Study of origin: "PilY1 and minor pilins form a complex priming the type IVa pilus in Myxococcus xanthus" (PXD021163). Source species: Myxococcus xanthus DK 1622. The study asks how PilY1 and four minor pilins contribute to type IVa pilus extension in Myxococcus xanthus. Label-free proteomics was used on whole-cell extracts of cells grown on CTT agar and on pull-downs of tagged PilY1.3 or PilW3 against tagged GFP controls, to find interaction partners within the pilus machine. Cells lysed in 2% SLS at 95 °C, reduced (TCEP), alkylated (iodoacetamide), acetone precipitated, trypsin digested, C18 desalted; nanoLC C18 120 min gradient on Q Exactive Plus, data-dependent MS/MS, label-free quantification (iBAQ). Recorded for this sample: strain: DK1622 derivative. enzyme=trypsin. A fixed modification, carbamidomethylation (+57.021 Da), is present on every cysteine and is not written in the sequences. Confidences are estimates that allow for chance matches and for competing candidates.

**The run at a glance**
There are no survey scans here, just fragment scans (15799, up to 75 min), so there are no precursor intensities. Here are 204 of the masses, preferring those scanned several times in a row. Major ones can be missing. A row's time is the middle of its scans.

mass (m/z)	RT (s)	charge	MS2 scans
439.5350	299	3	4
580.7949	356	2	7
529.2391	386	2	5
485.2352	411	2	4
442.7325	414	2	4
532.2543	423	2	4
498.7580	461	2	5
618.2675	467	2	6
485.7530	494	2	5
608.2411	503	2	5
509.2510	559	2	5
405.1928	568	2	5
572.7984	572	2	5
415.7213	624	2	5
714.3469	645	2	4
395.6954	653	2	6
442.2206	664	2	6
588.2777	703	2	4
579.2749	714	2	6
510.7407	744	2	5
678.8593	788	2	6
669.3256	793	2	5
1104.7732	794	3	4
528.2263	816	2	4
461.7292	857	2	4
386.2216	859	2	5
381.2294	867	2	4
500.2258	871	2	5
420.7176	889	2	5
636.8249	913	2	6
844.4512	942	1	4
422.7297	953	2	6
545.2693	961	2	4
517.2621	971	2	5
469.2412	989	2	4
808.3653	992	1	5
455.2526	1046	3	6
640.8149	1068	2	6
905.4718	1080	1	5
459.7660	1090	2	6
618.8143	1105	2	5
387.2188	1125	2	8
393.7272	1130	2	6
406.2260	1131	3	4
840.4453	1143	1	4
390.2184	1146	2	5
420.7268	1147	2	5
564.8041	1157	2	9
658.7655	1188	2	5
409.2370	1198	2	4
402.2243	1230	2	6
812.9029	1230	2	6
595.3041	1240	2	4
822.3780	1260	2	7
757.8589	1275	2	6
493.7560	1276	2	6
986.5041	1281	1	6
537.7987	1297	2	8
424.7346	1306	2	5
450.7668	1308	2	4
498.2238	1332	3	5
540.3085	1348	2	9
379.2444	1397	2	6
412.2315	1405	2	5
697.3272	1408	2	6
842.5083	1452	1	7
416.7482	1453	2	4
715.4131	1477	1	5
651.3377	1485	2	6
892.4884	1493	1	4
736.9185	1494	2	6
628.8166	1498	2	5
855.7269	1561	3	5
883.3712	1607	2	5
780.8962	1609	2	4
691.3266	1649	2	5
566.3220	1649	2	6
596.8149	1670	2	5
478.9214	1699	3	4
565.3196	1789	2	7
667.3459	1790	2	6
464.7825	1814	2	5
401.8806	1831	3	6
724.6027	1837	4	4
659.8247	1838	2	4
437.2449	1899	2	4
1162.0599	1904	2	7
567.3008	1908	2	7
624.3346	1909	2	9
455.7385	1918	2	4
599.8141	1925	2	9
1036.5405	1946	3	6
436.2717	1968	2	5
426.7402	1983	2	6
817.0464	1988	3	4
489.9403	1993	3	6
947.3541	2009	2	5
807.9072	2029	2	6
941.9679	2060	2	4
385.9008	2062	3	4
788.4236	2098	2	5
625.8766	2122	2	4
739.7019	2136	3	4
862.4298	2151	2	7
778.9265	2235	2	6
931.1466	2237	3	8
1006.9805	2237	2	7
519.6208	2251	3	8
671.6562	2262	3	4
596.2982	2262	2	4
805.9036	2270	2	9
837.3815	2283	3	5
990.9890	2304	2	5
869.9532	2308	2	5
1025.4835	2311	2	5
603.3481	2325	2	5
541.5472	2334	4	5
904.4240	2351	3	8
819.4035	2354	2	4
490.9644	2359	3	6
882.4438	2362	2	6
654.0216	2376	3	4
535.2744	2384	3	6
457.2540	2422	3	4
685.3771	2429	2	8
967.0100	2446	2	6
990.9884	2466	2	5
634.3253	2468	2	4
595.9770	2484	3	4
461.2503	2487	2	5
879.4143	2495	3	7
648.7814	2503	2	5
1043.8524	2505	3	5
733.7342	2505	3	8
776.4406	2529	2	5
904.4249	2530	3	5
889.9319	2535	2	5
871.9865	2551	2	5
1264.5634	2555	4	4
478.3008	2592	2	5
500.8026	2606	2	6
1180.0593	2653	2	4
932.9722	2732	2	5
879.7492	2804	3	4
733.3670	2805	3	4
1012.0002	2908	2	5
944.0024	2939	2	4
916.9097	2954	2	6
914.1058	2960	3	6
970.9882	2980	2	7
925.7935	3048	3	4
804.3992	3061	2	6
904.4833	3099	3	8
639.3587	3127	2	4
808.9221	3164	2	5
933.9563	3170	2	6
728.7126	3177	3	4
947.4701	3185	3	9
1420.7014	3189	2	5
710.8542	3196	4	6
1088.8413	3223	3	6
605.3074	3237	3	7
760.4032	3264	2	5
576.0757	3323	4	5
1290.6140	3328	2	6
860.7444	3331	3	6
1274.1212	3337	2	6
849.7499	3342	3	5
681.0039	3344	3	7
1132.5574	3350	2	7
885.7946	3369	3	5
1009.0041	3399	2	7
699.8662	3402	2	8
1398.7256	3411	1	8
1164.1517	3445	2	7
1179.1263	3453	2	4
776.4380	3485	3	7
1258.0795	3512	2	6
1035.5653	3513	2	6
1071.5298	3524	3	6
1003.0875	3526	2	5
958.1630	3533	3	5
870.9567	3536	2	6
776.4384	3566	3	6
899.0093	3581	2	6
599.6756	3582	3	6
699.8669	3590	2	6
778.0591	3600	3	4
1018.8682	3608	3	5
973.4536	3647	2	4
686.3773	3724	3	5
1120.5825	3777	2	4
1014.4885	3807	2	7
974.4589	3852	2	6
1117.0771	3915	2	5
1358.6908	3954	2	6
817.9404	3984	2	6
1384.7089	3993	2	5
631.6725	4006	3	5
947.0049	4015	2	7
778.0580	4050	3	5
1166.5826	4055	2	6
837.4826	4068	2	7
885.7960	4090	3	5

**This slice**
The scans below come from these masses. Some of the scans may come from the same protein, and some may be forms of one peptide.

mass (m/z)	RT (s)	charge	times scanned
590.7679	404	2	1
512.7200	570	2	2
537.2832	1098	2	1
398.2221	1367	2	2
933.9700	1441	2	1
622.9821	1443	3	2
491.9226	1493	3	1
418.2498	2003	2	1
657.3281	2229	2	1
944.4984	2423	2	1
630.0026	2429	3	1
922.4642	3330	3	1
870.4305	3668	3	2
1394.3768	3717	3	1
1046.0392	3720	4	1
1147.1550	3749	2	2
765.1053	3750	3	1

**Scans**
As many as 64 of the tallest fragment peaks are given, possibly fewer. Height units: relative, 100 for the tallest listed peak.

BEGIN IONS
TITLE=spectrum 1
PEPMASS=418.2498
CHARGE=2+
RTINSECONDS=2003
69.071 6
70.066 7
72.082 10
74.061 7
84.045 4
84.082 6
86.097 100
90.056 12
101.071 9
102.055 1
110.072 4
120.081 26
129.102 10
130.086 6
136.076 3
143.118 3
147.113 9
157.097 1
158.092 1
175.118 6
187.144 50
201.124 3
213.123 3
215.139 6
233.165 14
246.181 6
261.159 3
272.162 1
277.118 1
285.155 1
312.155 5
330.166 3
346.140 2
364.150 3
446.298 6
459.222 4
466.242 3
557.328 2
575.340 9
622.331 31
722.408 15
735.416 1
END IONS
Plausible peptides:
#1 IFESLVK, probability 99%
From: Gliding motility protein MglB (mglB, Q1DB03)
Fragment annotation: immonium L/I (86.10); immonium F (120.08); y6 (722.41); a2 (233.17); y1-18 (129.10); immonium V (72.08); y1 (147.11); y5 (575.34); immonium K-17 (84.08); y4-17^2 (215.14); y2 (246.18); y1-17 (130.09); y4 (446.30); ESL-18 internal (312.16); immonium E-18 (84.05); b4-18 (459.22); ESL internal (330.17); b2 (261.16); FES internal (364.15); SL internal (201.12); y5-18 (557.33); FES-18 internal (346.14); immonium E (102.06); FE internal (277.12)

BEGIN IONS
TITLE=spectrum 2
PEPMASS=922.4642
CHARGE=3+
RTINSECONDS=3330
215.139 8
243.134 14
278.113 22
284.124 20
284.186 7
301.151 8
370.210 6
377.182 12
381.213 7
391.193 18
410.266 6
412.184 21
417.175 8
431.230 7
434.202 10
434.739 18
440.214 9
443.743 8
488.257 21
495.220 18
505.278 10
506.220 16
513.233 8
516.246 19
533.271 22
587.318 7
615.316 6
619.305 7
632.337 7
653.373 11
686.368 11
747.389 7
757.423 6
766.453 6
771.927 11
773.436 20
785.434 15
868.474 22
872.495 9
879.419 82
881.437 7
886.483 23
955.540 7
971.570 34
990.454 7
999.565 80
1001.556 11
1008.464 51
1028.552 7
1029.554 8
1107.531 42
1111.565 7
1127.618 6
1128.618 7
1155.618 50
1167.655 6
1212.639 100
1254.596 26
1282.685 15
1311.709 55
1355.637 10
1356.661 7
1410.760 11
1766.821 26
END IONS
Plausible peptides:
#1 RISMPTVTIPADQTFVEPYIDTDR, probability 99%
From: Uncharacterized protein (MXAN_1372, Q1DCJ4)
Fragment annotation: y7 (879.42); b9 (999.57); y8 (1008.46); y9 (1107.53); a9 (971.57); y15 (1766.82); y10 (1254.60); b8 (886.48); b8-18 (868.47); PADQ internal (412.18); PAD internal (284.12); b8-18^2 (434.74); y3 (391.19); y4 (506.22); b12 (1282.69); b7 (785.43); QTF internal (377.18); b6 (686.37); y11 (1355.64); y7^2 (440.21); y5-18^2 (301.15); PADQT internal (513.23); b8^2 (443.74); TI internal (215.14); b14-18^2 (747.39); y5 (619.31); y8-18 (990.45); b11 (1167.66)

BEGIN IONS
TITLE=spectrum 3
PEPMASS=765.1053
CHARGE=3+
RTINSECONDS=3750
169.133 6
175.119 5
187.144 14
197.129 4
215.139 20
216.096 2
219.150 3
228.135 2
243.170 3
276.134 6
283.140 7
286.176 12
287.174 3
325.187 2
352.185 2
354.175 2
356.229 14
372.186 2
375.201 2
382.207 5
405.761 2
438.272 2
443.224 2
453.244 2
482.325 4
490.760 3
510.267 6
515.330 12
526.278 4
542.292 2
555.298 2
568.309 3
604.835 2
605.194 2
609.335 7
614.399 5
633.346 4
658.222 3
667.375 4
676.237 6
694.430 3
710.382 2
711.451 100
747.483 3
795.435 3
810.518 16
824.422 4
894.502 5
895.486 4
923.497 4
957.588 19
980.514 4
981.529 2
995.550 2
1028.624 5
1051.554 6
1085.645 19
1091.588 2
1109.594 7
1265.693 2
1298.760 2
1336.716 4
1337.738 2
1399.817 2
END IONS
Plausible peptides:
#1 TLAPGQVQVTGGVGAFVPVGALVR, probability 99%
From: Lipoprotein (MXAN_3957, Q1D5D6)
Fragment annotation: y7 (711.45); b2 (215.14); y9 (957.59); y11 (1085.65); y8 (810.52); a2 (187.14); y7^2 (356.23); b3 (286.18); y5 (515.33); PGQ internal (283.14); b12 (1109.59); PGQVQV internal (609.34); GAF internal (276.13); PGQVQ internal (510.27); y1 (175.12); y6 (614.40); y10 (1028.62); b9 (894.50); PGQV internal (382.21); b15 (1336.72); b7 (667.38); b2-18 (197.13); b6 (568.31); y7-17 (694.43); b8 (795.44); PVGAL internal (438.27); QV internal (228.14); PVGA internal (325.19); APGQ internal (354.18); b10 (995.55); y14 (1298.76); y8^2 (405.76); b12-18 (1091.59); b14 (1265.69); y15 (1399.82); TGG internal (216.10); VGAF internal (375.20)

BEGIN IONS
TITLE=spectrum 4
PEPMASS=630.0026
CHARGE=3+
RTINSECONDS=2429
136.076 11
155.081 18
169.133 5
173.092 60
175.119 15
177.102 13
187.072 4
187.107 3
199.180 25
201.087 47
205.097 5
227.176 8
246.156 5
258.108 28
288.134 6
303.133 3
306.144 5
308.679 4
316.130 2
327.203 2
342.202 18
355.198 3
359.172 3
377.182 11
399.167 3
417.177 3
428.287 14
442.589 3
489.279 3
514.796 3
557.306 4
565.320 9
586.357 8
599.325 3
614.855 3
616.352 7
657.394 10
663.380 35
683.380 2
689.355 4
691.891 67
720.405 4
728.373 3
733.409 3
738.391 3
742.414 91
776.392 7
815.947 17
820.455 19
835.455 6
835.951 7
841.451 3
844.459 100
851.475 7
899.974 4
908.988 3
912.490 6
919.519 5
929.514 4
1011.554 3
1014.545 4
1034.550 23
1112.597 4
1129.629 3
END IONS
Plausible peptides:
#1 AEGFTGPVTVALESPTRR, probability 99%
From: Uncharacterized protein (MXAN_1372, Q1DCJ4)
Fragment annotation: y16^2 (844.46); y14^2 (742.41); y13^2 (691.89); a2 (173.09); b2 (201.09); y12^2 (663.38); b3 (258.11); GP internal (155.08); y15^2 (815.95); y1 (175.12); GF-28 internal (177.10); y10^2 (565.32); y5 (616.35); y16-17^2 (835.95); y8-17 (912.49); GFT-18 internal (288.13); y16-18^2 (835.46); GFT internal (306.14); GF internal (205.10); y17-18^2 (899.97); y8 (929.51); y5^2 (308.68); y10-17 (1112.60); EG internal (187.07); y11^2 (614.86); y14-18^2 (733.41); y9^2 (514.80); TGPV internal (355.20); y7-17 (841.45); y9-17 (1011.55); y17^2 (908.99); y10 (1129.63); y6-17 (728.37); y5-17 (599.33); y13-17^2 (683.38)

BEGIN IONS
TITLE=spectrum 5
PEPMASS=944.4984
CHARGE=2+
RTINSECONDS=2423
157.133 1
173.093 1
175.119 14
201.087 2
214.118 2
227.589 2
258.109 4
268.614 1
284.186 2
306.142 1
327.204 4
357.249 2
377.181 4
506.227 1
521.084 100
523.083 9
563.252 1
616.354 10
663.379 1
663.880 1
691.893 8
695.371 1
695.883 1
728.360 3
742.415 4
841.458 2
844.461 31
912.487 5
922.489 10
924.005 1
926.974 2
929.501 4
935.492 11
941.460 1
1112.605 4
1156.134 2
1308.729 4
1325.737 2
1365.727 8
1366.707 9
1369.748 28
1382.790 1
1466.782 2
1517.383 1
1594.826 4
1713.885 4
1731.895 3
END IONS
Same neutral mass as scan 4, at another charge and at about the same time. Recurring here: scan 4's b2, b3, y1, y5, y12^2, y13^2, y14^2 and y16^2.
Plausible peptides:
#1 AEGFTGPVTVALESPTRR, probability 90%
From: Uncharacterized protein (MXAN_1372, Q1DCJ4)
Fragment annotation: y16^2 (844.46); y1 (175.12); prec-18^2 (935.49); y5 (616.35); y13^2 (691.89); y8-17 (912.49); y10-17 (1112.61); y14^2 (742.42); y12-17 (1308.73); b3 (258.11); b17 (1713.89); y6-17 (728.36); b2 (201.09); y12 (1325.74); y7-17 (841.46); y14-17 (1466.78); y12^2 13C (663.88); y13 (1382.79); y12^2 (663.38); b5 (506.23); a2 (173.09); b6 (563.25); b10-18 (941.46)

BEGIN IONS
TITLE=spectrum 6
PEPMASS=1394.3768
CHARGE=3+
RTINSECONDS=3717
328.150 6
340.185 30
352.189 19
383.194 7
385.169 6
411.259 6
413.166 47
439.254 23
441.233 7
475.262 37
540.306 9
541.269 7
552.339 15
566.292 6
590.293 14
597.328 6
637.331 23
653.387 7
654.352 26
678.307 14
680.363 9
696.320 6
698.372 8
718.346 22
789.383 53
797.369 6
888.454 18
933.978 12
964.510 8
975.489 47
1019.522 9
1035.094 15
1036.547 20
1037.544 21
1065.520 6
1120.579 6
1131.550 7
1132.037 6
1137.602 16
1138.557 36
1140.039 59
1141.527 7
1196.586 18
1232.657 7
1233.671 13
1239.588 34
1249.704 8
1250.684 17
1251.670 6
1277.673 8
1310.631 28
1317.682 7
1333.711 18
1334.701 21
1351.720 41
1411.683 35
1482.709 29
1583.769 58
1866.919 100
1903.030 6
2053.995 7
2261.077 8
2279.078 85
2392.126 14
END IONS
Plausible peptides:
#1 INLQNAPEGVTLTPEIVLPEGEPSVTATATYSVAQDTQAR, probability 99%
From: Uncharacterized protein (MXAN_1372, Q1DCJ4)
Fragment annotation: y18 (1866.92); y22 (2279.08); y22^2 (1140.04); y15 (1583.77); y7 (789.38); y9 (975.49); PEGE internal (413.17); b13 (1351.72); y4 (475.26); y10 (1138.56); y13 (1411.68); y11 (1239.59); PEI internal (340.19); y14 (1482.71); y12 (1310.63); b6 (654.35); PEIV internal (439.25); b6-17 (637.33); y6 (718.35); b10 13C (1037.54); b13-17 (1334.70); b10 (1036.55); b13-18 (1333.71); y8 (888.45); y23^2 (1196.59); b12 (1250.68); b11 (1137.60); PEIVL internal (552.34); y5 (590.29); y23 (2392.13); b12-17 (1233.67); y18^2 (933.98); b10-17 (1019.52); y22-18 (2261.08); y22-17^2 (1131.55); LTPE internal (441.23); PEGV internal (383.19); b12-18 (1232.66); PEGVTL internal (597.33); b11-17 (1120.58); b18 (1903.03); b5-17 (566.29); TPE internal (328.15)

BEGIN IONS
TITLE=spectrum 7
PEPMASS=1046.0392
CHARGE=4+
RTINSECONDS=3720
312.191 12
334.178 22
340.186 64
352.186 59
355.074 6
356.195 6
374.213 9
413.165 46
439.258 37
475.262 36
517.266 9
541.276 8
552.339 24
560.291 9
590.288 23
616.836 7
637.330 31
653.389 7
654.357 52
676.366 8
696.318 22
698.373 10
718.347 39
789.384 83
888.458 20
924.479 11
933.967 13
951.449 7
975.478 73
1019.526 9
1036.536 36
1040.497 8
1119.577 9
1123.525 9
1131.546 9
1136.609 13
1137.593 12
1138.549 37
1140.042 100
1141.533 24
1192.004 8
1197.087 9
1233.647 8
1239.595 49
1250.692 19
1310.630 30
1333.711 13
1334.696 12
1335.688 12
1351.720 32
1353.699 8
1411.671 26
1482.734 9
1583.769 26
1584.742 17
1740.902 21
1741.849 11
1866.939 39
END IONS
Same neutral mass as scan 6, at another charge and at about the same time. Shared peaks include scan 6's y11, y12, y13, y14, y15, y18, y18^2 and y22^2.
Plausible peptides:
#1 INLQNAPEGVTLTPEIVLPEGEPSVTATATYSVAQDTQAR, probability 99%
From: Uncharacterized protein (MXAN_1372, Q1DCJ4)
Fragment annotation: y22^2 (1140.04); y7 (789.38); y9 (975.48); PEI internal (340.19); b6 (654.36); y11 (1239.60); PEGE internal (413.17); y18 (1866.94); y6 (718.35); y10 (1138.55); PEIV internal (439.26); y4 (475.26); b10 (1036.54); b13 (1351.72); b6-17 (637.33); y12 (1310.63); y15 (1583.77); y13 (1411.67); PEIVL internal (552.34); y5 (590.29); y8 (888.46); b12 (1250.69); b13-18 (1333.71); y18^2 (933.97); b13-17 (1334.70); LTP internal (312.19); b11 (1137.59); b10-17 (1019.53); y14 (1482.73); y3 (374.21); b11-18 (1119.58); y22-17^2 (1131.55); b12-17 (1233.65); NLQ internal (356.20)

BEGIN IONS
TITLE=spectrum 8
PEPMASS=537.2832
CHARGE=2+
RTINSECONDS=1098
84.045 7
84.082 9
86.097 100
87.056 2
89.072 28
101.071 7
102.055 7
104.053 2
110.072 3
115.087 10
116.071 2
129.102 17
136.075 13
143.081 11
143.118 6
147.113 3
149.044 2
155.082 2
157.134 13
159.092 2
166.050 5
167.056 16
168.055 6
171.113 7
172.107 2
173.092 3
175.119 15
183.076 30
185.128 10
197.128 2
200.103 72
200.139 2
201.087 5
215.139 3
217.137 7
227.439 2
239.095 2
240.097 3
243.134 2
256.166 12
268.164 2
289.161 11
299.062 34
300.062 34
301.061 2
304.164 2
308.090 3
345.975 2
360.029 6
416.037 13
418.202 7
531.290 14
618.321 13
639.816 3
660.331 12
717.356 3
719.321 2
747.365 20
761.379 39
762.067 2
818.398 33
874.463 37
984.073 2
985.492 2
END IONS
Plausible peptides:
#1 AAIAESLNER, probability 99%
From: Dps family protein (MXAN_1562, Q1DC09)
Fragment annotation: immonium L/I (86.10); y7 (818.40); y6 (747.37); y1 (175.12); y4 (531.29); y5 (618.32); b3 (256.17); b2 (143.08); a2 (115.09); y3 (418.20); immonium E (102.06); immonium E-18 (84.05); immonium N (87.06); y9-17 (985.49); y2 (304.16)

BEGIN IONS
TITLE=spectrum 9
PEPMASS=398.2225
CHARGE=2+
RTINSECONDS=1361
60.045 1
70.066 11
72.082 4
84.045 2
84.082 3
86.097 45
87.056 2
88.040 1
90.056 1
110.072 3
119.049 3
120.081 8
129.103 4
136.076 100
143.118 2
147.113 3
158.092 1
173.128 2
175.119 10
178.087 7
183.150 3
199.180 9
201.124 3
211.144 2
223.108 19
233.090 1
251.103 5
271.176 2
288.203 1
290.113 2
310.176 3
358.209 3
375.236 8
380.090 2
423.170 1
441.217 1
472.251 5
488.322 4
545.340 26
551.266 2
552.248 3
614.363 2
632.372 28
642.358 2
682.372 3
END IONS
Plausible peptides:
#1 YSGISLR, probability 99%
From: Lipoprotein (MXAN_3957, Q1D5D6)
Fragment annotation: immonium Y (136.08); immonium L/I (86.10); y6 (632.37); y5 (545.34); a2 (223.11); y1 (175.12); y3 (375.24); b2 (251.10); y4 (488.32); y3-17 (358.21); IS internal (201.12); b3-18 (290.11); y6-18 (614.36); IS-28 internal (173.13); y2-17 (271.18); y1-17 (158.09); b2-18 (233.09); y2 (288.20); immonium S (60.05)

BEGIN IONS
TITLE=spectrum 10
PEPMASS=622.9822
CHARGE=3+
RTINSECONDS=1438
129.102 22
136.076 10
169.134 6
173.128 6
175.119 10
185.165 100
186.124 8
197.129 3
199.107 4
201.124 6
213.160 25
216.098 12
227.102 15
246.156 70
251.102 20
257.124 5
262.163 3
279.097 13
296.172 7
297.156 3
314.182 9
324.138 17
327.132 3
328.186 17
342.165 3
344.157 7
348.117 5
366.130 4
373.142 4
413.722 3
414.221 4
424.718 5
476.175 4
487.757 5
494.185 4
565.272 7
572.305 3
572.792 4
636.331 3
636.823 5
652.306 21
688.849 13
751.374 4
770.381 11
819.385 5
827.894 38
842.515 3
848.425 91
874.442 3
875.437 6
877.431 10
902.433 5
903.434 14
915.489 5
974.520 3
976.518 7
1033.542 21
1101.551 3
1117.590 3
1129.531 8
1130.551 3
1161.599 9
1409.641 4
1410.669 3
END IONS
Plausible peptides:
#1 LVDYSQQGKPVSGFDAR, probability 99%
From: Lipoprotein (MXAN_3957, Q1D5D6)
Fragment annotation: a2 (185.17); y8 (848.43); y2 (246.16); y15^2 (827.89); b2 (213.16); y10 (1033.54); y6 (652.31); YS internal (251.10); b3 (328.19); y13^2 (688.85); DY internal (279.10); SQ internal (216.10); y14^2 (770.38); y1 (175.12); y16^2 (877.43); immonium Y (136.08); QGK internal (314.18); y11 (1161.60); GK internal (186.12); y3-17 (344.16); y5 (565.27); y9 (976.52); PV-28 internal (169.13); y15-17^2 (819.39); DYS-18 internal (348.12); QQ internal (257.12); y12-17^2 (636.82); y8^2 (424.72); DYS internal (366.13); y11-17^2 (572.79); DYSQ internal (494.19); y7 (751.37); y12-18^2 (636.33); PV internal (197.13)

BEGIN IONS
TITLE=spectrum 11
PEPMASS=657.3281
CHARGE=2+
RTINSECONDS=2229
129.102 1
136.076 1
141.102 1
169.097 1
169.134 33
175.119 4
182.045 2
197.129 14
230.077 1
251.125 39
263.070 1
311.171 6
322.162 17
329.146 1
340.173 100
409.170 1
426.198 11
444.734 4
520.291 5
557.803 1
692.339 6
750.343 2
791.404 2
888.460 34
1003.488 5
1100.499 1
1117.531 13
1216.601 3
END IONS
Plausible peptides:
#1 PVNDPVGDMLTR, probability 99%
From: Small ribosomal subunit protein uS8 (rpsH, Q1D761)
Fragment annotation: y8 (888.46); a2 (169.13); b2 (197.13); y10 (1117.53); b4 (426.20); b3 (311.17); y6 (692.34); y4 (520.29); y9 (1003.49); y1 (175.12); y8^2 (444.73); y11 (1216.60); y7 (791.40); ND internal (230.08); VND internal (329.15); b4-17 (409.17); y10-17 (1100.50)

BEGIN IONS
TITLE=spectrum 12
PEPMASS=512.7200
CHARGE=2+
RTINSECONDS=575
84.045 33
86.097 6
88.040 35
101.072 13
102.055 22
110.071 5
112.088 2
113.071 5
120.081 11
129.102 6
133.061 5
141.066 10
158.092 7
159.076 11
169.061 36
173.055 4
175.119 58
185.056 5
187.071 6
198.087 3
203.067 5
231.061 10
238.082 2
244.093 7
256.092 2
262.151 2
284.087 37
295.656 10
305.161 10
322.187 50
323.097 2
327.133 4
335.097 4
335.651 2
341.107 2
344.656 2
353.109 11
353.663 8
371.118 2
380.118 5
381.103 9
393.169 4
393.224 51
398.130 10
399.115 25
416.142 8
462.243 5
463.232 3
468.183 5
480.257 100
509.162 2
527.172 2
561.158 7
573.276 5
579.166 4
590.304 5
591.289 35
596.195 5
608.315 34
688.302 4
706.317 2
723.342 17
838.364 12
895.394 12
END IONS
Plausible peptides:
#1 EGDDQSAFR, probability 99%
From: Uncharacterized protein (MXAN_1372, Q1DCJ4)
Fragment annotation: y4 (480.26); y1 (175.12); y3 (393.22); y2 (322.19); b3-18 (284.09); b2-18 (169.06); immonium D (88.04); y5-17 (591.29); y5 (608.32); immonium E-18 (84.05); b4-18 (399.12); a1 (102.06); y6 (723.34); immonium Q (101.07); y8 (895.39); y7 (838.36); immonium F (120.08); a2 (159.08); DD internal (231.06); y2-17 (305.16); y5-18^2 (295.66); y6-17^2 (353.66); GDDQ internal (416.14); DQ internal (244.09); y1-17 (158.09); b2 (187.07); y5-18 (590.30); DD-28 internal (203.07); y4-18 (462.24); GD internal (173.06); y4-17 (463.23); y6-17 (706.32); immonium R-17 (112.09); b5-18 (527.17)

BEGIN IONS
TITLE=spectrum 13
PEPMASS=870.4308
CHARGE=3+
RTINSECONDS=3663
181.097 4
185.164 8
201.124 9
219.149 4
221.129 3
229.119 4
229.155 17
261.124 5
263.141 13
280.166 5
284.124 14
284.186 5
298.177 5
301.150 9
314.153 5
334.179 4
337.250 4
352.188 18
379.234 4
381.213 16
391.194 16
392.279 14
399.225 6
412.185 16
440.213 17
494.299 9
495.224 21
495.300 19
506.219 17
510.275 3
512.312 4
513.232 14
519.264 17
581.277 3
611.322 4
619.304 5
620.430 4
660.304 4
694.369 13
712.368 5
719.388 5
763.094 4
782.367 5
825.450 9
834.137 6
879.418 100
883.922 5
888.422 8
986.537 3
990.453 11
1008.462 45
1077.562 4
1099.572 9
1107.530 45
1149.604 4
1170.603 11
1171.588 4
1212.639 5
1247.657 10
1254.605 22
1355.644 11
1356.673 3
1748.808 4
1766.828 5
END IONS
Compared with scan 2, this peptide measures about 156.10 Da lighter. The peaks in common include that scan's y5, y7, y7^2, y8, y9, y10, y11 and y15.
Plausible peptides:
#1 ISMPTVTIPADQTFVEPYIDTDR, probability 99%
From: Uncharacterized protein (MXAN_1372, Q1DCJ4)
Fragment annotation: y7 (879.42); y8 (1008.46); y9 (1107.53); y10 (1254.61); y7^2 (440.21); y4 (506.22); PADQ internal (412.19); y3 (391.19); PAD internal (284.12); PADQT internal (513.23); y11 (1355.64); y8-18 (990.45); b8-18 (825.45); y5-18^2 (301.15); b2 (201.12); PTVT internal (399.23); PY internal (261.12); PTV-18 internal (280.17); y6 (782.37); y5 (619.30); b7-18 (712.37); y15^2 (883.92); b3-18 (314.15); y15 (1766.83); PTV internal (298.18); VE internal (229.12); b6-18 (611.32); y15-18 (1748.81)

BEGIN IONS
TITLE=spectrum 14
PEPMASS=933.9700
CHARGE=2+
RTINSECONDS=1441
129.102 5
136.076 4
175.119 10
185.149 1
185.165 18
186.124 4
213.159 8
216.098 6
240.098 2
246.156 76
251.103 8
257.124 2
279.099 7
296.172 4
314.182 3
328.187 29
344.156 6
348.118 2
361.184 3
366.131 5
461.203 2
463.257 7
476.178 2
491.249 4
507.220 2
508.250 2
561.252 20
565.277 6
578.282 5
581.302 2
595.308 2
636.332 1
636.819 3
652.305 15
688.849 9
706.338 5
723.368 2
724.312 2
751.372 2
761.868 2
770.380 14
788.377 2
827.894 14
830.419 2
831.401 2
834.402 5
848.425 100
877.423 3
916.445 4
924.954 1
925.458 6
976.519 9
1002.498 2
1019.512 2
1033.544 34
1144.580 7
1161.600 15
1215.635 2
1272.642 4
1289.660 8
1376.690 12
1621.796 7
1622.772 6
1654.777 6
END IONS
Same neutral mass as scan 10, at another charge and at about the same time. The peaks in common include scan 10's y8, y9, y10, y11, y13^2, y14^2, y15^2 and y16^2.
Plausible peptides:
#1 LVDYSQQGKPVSGFDAR, probability 99%
From: Lipoprotein (MXAN_3957, Q1D5D6)
Fragment annotation: y8 (848.43); y2 (246.16); y10 (1033.54); b3 (328.19); a2 (185.17); y11 (1161.60); y6 (652.31); y15^2 (827.89); y14^2 (770.38); y13 (1376.69); y1 (175.12); y13^2 (688.85); y9 (976.52); y12 (1289.66); YS internal (251.10); b2 (213.16); b15 (1621.80); a4 (463.26); DY internal (279.10); y11-17 (1144.58); y15 (1654.78); y3-17 (344.16); prec-17^2 (925.46); y5 (565.28); SQ internal (216.10); b6 (706.34); b7 (834.40); b5 (578.28); DYS internal (366.13); immonium Y (136.08); b4 (491.25); y12-17 (1272.64); GK internal (186.12); QGK internal (314.18); y12-17^2 (636.82); y3 (361.18); y16^2 (877.42); y8-17 (831.40); b9 (1019.51); b9-17 (1002.50); y14-17^2 (761.87); DYS-18 internal (348.12); QQ internal (257.12); y4 (508.25); b11 (1215.64); YSQQ internal (507.22); y11^2 (581.30); y8-18 (830.42); y7 (751.37); y12-18^2 (636.33)

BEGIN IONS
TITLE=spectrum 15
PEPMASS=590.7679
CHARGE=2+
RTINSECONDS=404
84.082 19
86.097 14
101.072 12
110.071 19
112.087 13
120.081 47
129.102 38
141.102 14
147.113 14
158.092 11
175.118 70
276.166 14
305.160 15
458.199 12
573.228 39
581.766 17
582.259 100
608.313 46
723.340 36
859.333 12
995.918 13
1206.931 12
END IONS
Compared with scan 12, the neutral mass is about 156.10 Da heavier. Recurring here: scan 12's y1, y5 and y6.
Plausible peptides:
#1 REGDDQSAFR, probability 90%
From: Uncharacterized protein (MXAN_1372, Q1DCJ4)
Fragment annotation: prec-17^2 (582.26); y1 (175.12); immonium F (120.08); y5 (608.31); b5 (573.23); y6 (723.34); prec-18^2 (581.77); y2-17 (305.16); immonium R-17 (112.09); b4 (458.20); immonium Q (101.07); y1-17 (158.09)

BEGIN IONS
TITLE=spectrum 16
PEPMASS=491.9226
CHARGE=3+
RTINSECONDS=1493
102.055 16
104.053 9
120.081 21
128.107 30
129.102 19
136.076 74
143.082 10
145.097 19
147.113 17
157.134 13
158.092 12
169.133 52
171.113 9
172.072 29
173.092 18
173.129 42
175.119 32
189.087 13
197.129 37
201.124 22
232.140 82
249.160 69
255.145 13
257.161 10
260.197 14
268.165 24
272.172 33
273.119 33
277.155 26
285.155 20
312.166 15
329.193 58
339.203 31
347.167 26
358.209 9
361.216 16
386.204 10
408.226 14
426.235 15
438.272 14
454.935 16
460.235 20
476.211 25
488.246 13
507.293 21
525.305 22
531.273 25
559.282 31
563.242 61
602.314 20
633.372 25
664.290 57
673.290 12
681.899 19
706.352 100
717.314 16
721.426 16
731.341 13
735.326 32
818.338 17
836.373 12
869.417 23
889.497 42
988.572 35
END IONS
Plausible peptides:
#1 VPVAASITATSEDGR, probability 99%
From: Uncharacterized protein (MXAN_1372, Q1DCJ4)
Fragment annotation: y2 (232.14); y5 (563.24); y6 (664.29); a2 (169.13); b2 (197.13); y5-18^2 (273.12); y7 (735.33); y1 (175.12); PVAA internal (339.20); y3 (347.17); y4 (476.21); PVA internal (268.17); b6 (525.31); b6-18 (507.29); y7-18 (717.31); b8-18 (721.43); immonium E (102.06); PVAAS internal (426.24); b5 (438.27); y8 (836.37); y1-17 (158.09)

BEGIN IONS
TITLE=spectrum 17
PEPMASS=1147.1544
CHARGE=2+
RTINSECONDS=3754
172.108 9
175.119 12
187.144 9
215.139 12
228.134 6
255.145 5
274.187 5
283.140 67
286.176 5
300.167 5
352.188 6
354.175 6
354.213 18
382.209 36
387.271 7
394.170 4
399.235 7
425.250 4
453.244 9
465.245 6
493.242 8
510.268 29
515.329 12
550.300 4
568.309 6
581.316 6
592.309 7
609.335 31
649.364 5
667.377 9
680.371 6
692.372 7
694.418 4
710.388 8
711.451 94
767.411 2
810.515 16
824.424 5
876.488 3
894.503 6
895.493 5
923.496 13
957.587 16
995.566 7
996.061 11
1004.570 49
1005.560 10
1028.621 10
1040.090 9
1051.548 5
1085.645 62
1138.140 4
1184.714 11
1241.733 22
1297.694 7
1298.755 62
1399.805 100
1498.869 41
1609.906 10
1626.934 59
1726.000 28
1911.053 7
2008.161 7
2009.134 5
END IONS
Same neutral mass as scan 3, at another charge and at about the same time. The peaks in common include scan 3's y5, y7, y8, y9, y10, y11, y14 and y15.
Plausible peptides:
#1 TLAPGQVQVTGGVGAFVPVGALVR, probability 99%
From: Lipoprotein (MXAN_3957, Q1D5D6)
Fragment annotation: y15 (1399.81); y7 (711.45); PGQ internal (283.14); y14 (1298.76); y11 (1085.65); y17 (1626.93); y21^2 (1004.57); y16 (1498.87); PGQV internal (382.21); PGQVQV internal (609.34); PGQVQ internal (510.27); y18 (1726.00); y13 (1241.73); y8 (810.52); y9 (957.59); y1 (175.12); y5 (515.33); b2 (215.14); y21-17^2 (996.06); y12 (1184.71); y17-17 (1609.91); y10 (1028.62); b7 (667.38); a2 (187.14); y22^2 (1040.09); y3 (387.27); b6 (568.31); QV internal (228.13); APGQ internal (354.18); b9 (894.50); b7-18 (649.36); b3 (286.18); y2 (274.19); b6-18 (550.30); prec-18^2 (1138.14); y7-17 (694.42); b9-18 (876.49)

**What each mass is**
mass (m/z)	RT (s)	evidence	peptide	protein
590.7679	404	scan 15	REGDDQSAFR	Uncharacterized protein (Q1DCJ4)
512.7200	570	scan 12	EGDDQSAFR	Uncharacterized protein (Q1DCJ4)
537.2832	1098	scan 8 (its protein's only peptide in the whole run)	AAIAESLNER	Dps family protein (Q1DC09) (rests on one peptide)
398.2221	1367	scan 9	YSGISLR	Lipoprotein (Q1D5D6)
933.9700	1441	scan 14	LVDYSQQGKPVSGFDAR	Lipoprotein (Q1D5D6)
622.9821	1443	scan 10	LVDYSQQGKPVSGFDAR	Lipoprotein (Q1D5D6)
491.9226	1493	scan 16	VPVAASITATSEDGR	Uncharacterized protein (Q1DCJ4)
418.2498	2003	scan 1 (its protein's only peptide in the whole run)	IFESLVK	mglB (rests on one peptide)
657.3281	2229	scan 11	PVNDPVGDMLTR	rpsH
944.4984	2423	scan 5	AEGFTGPVTVALESPTRR	Uncharacterized protein (Q1DCJ4)
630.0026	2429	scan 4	AEGFTGPVTVALESPTRR	Uncharacterized protein (Q1DCJ4)
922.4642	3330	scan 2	RISMPTVTIPADQTFVEPYIDTDR	Uncharacterized protein (Q1DCJ4)
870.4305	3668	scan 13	ISMPTVTIPADQTFVEPYIDTDR	Uncharacterized protein (Q1DCJ4)
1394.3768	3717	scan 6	INLQNAPEGVTLTPEIVLPEGEPSVTATATYSVAQDTQAR	Uncharacterized protein (Q1DCJ4)
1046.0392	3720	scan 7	INLQNAPEGVTLTPEIVLPEGEPSVTATATYSVAQDTQAR	Uncharacterized protein (Q1DCJ4)
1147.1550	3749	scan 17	TLAPGQVQVTGGVGAFVPVGALVR	Lipoprotein (Q1D5D6)
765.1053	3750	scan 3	TLAPGQVQVTGGVGAFVPVGALVR	Lipoprotein (Q1D5D6)

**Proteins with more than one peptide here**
- Scans 2, 4, 5, 6, 7, 12, 13, 15 and 16: 7 peptides of Uncharacterized protein (MXAN_1372, Q1DCJ4). These scans cover residues 75-124, 186-226 and 231-245 of its 256 residues.
- Scans 3, 9, 10, 14 and 17: 3 peptides of Lipoprotein (MXAN_3957, Q1D5D6). These scans cover residues 27-50, 116-122 and 214-230 of its 303 residues.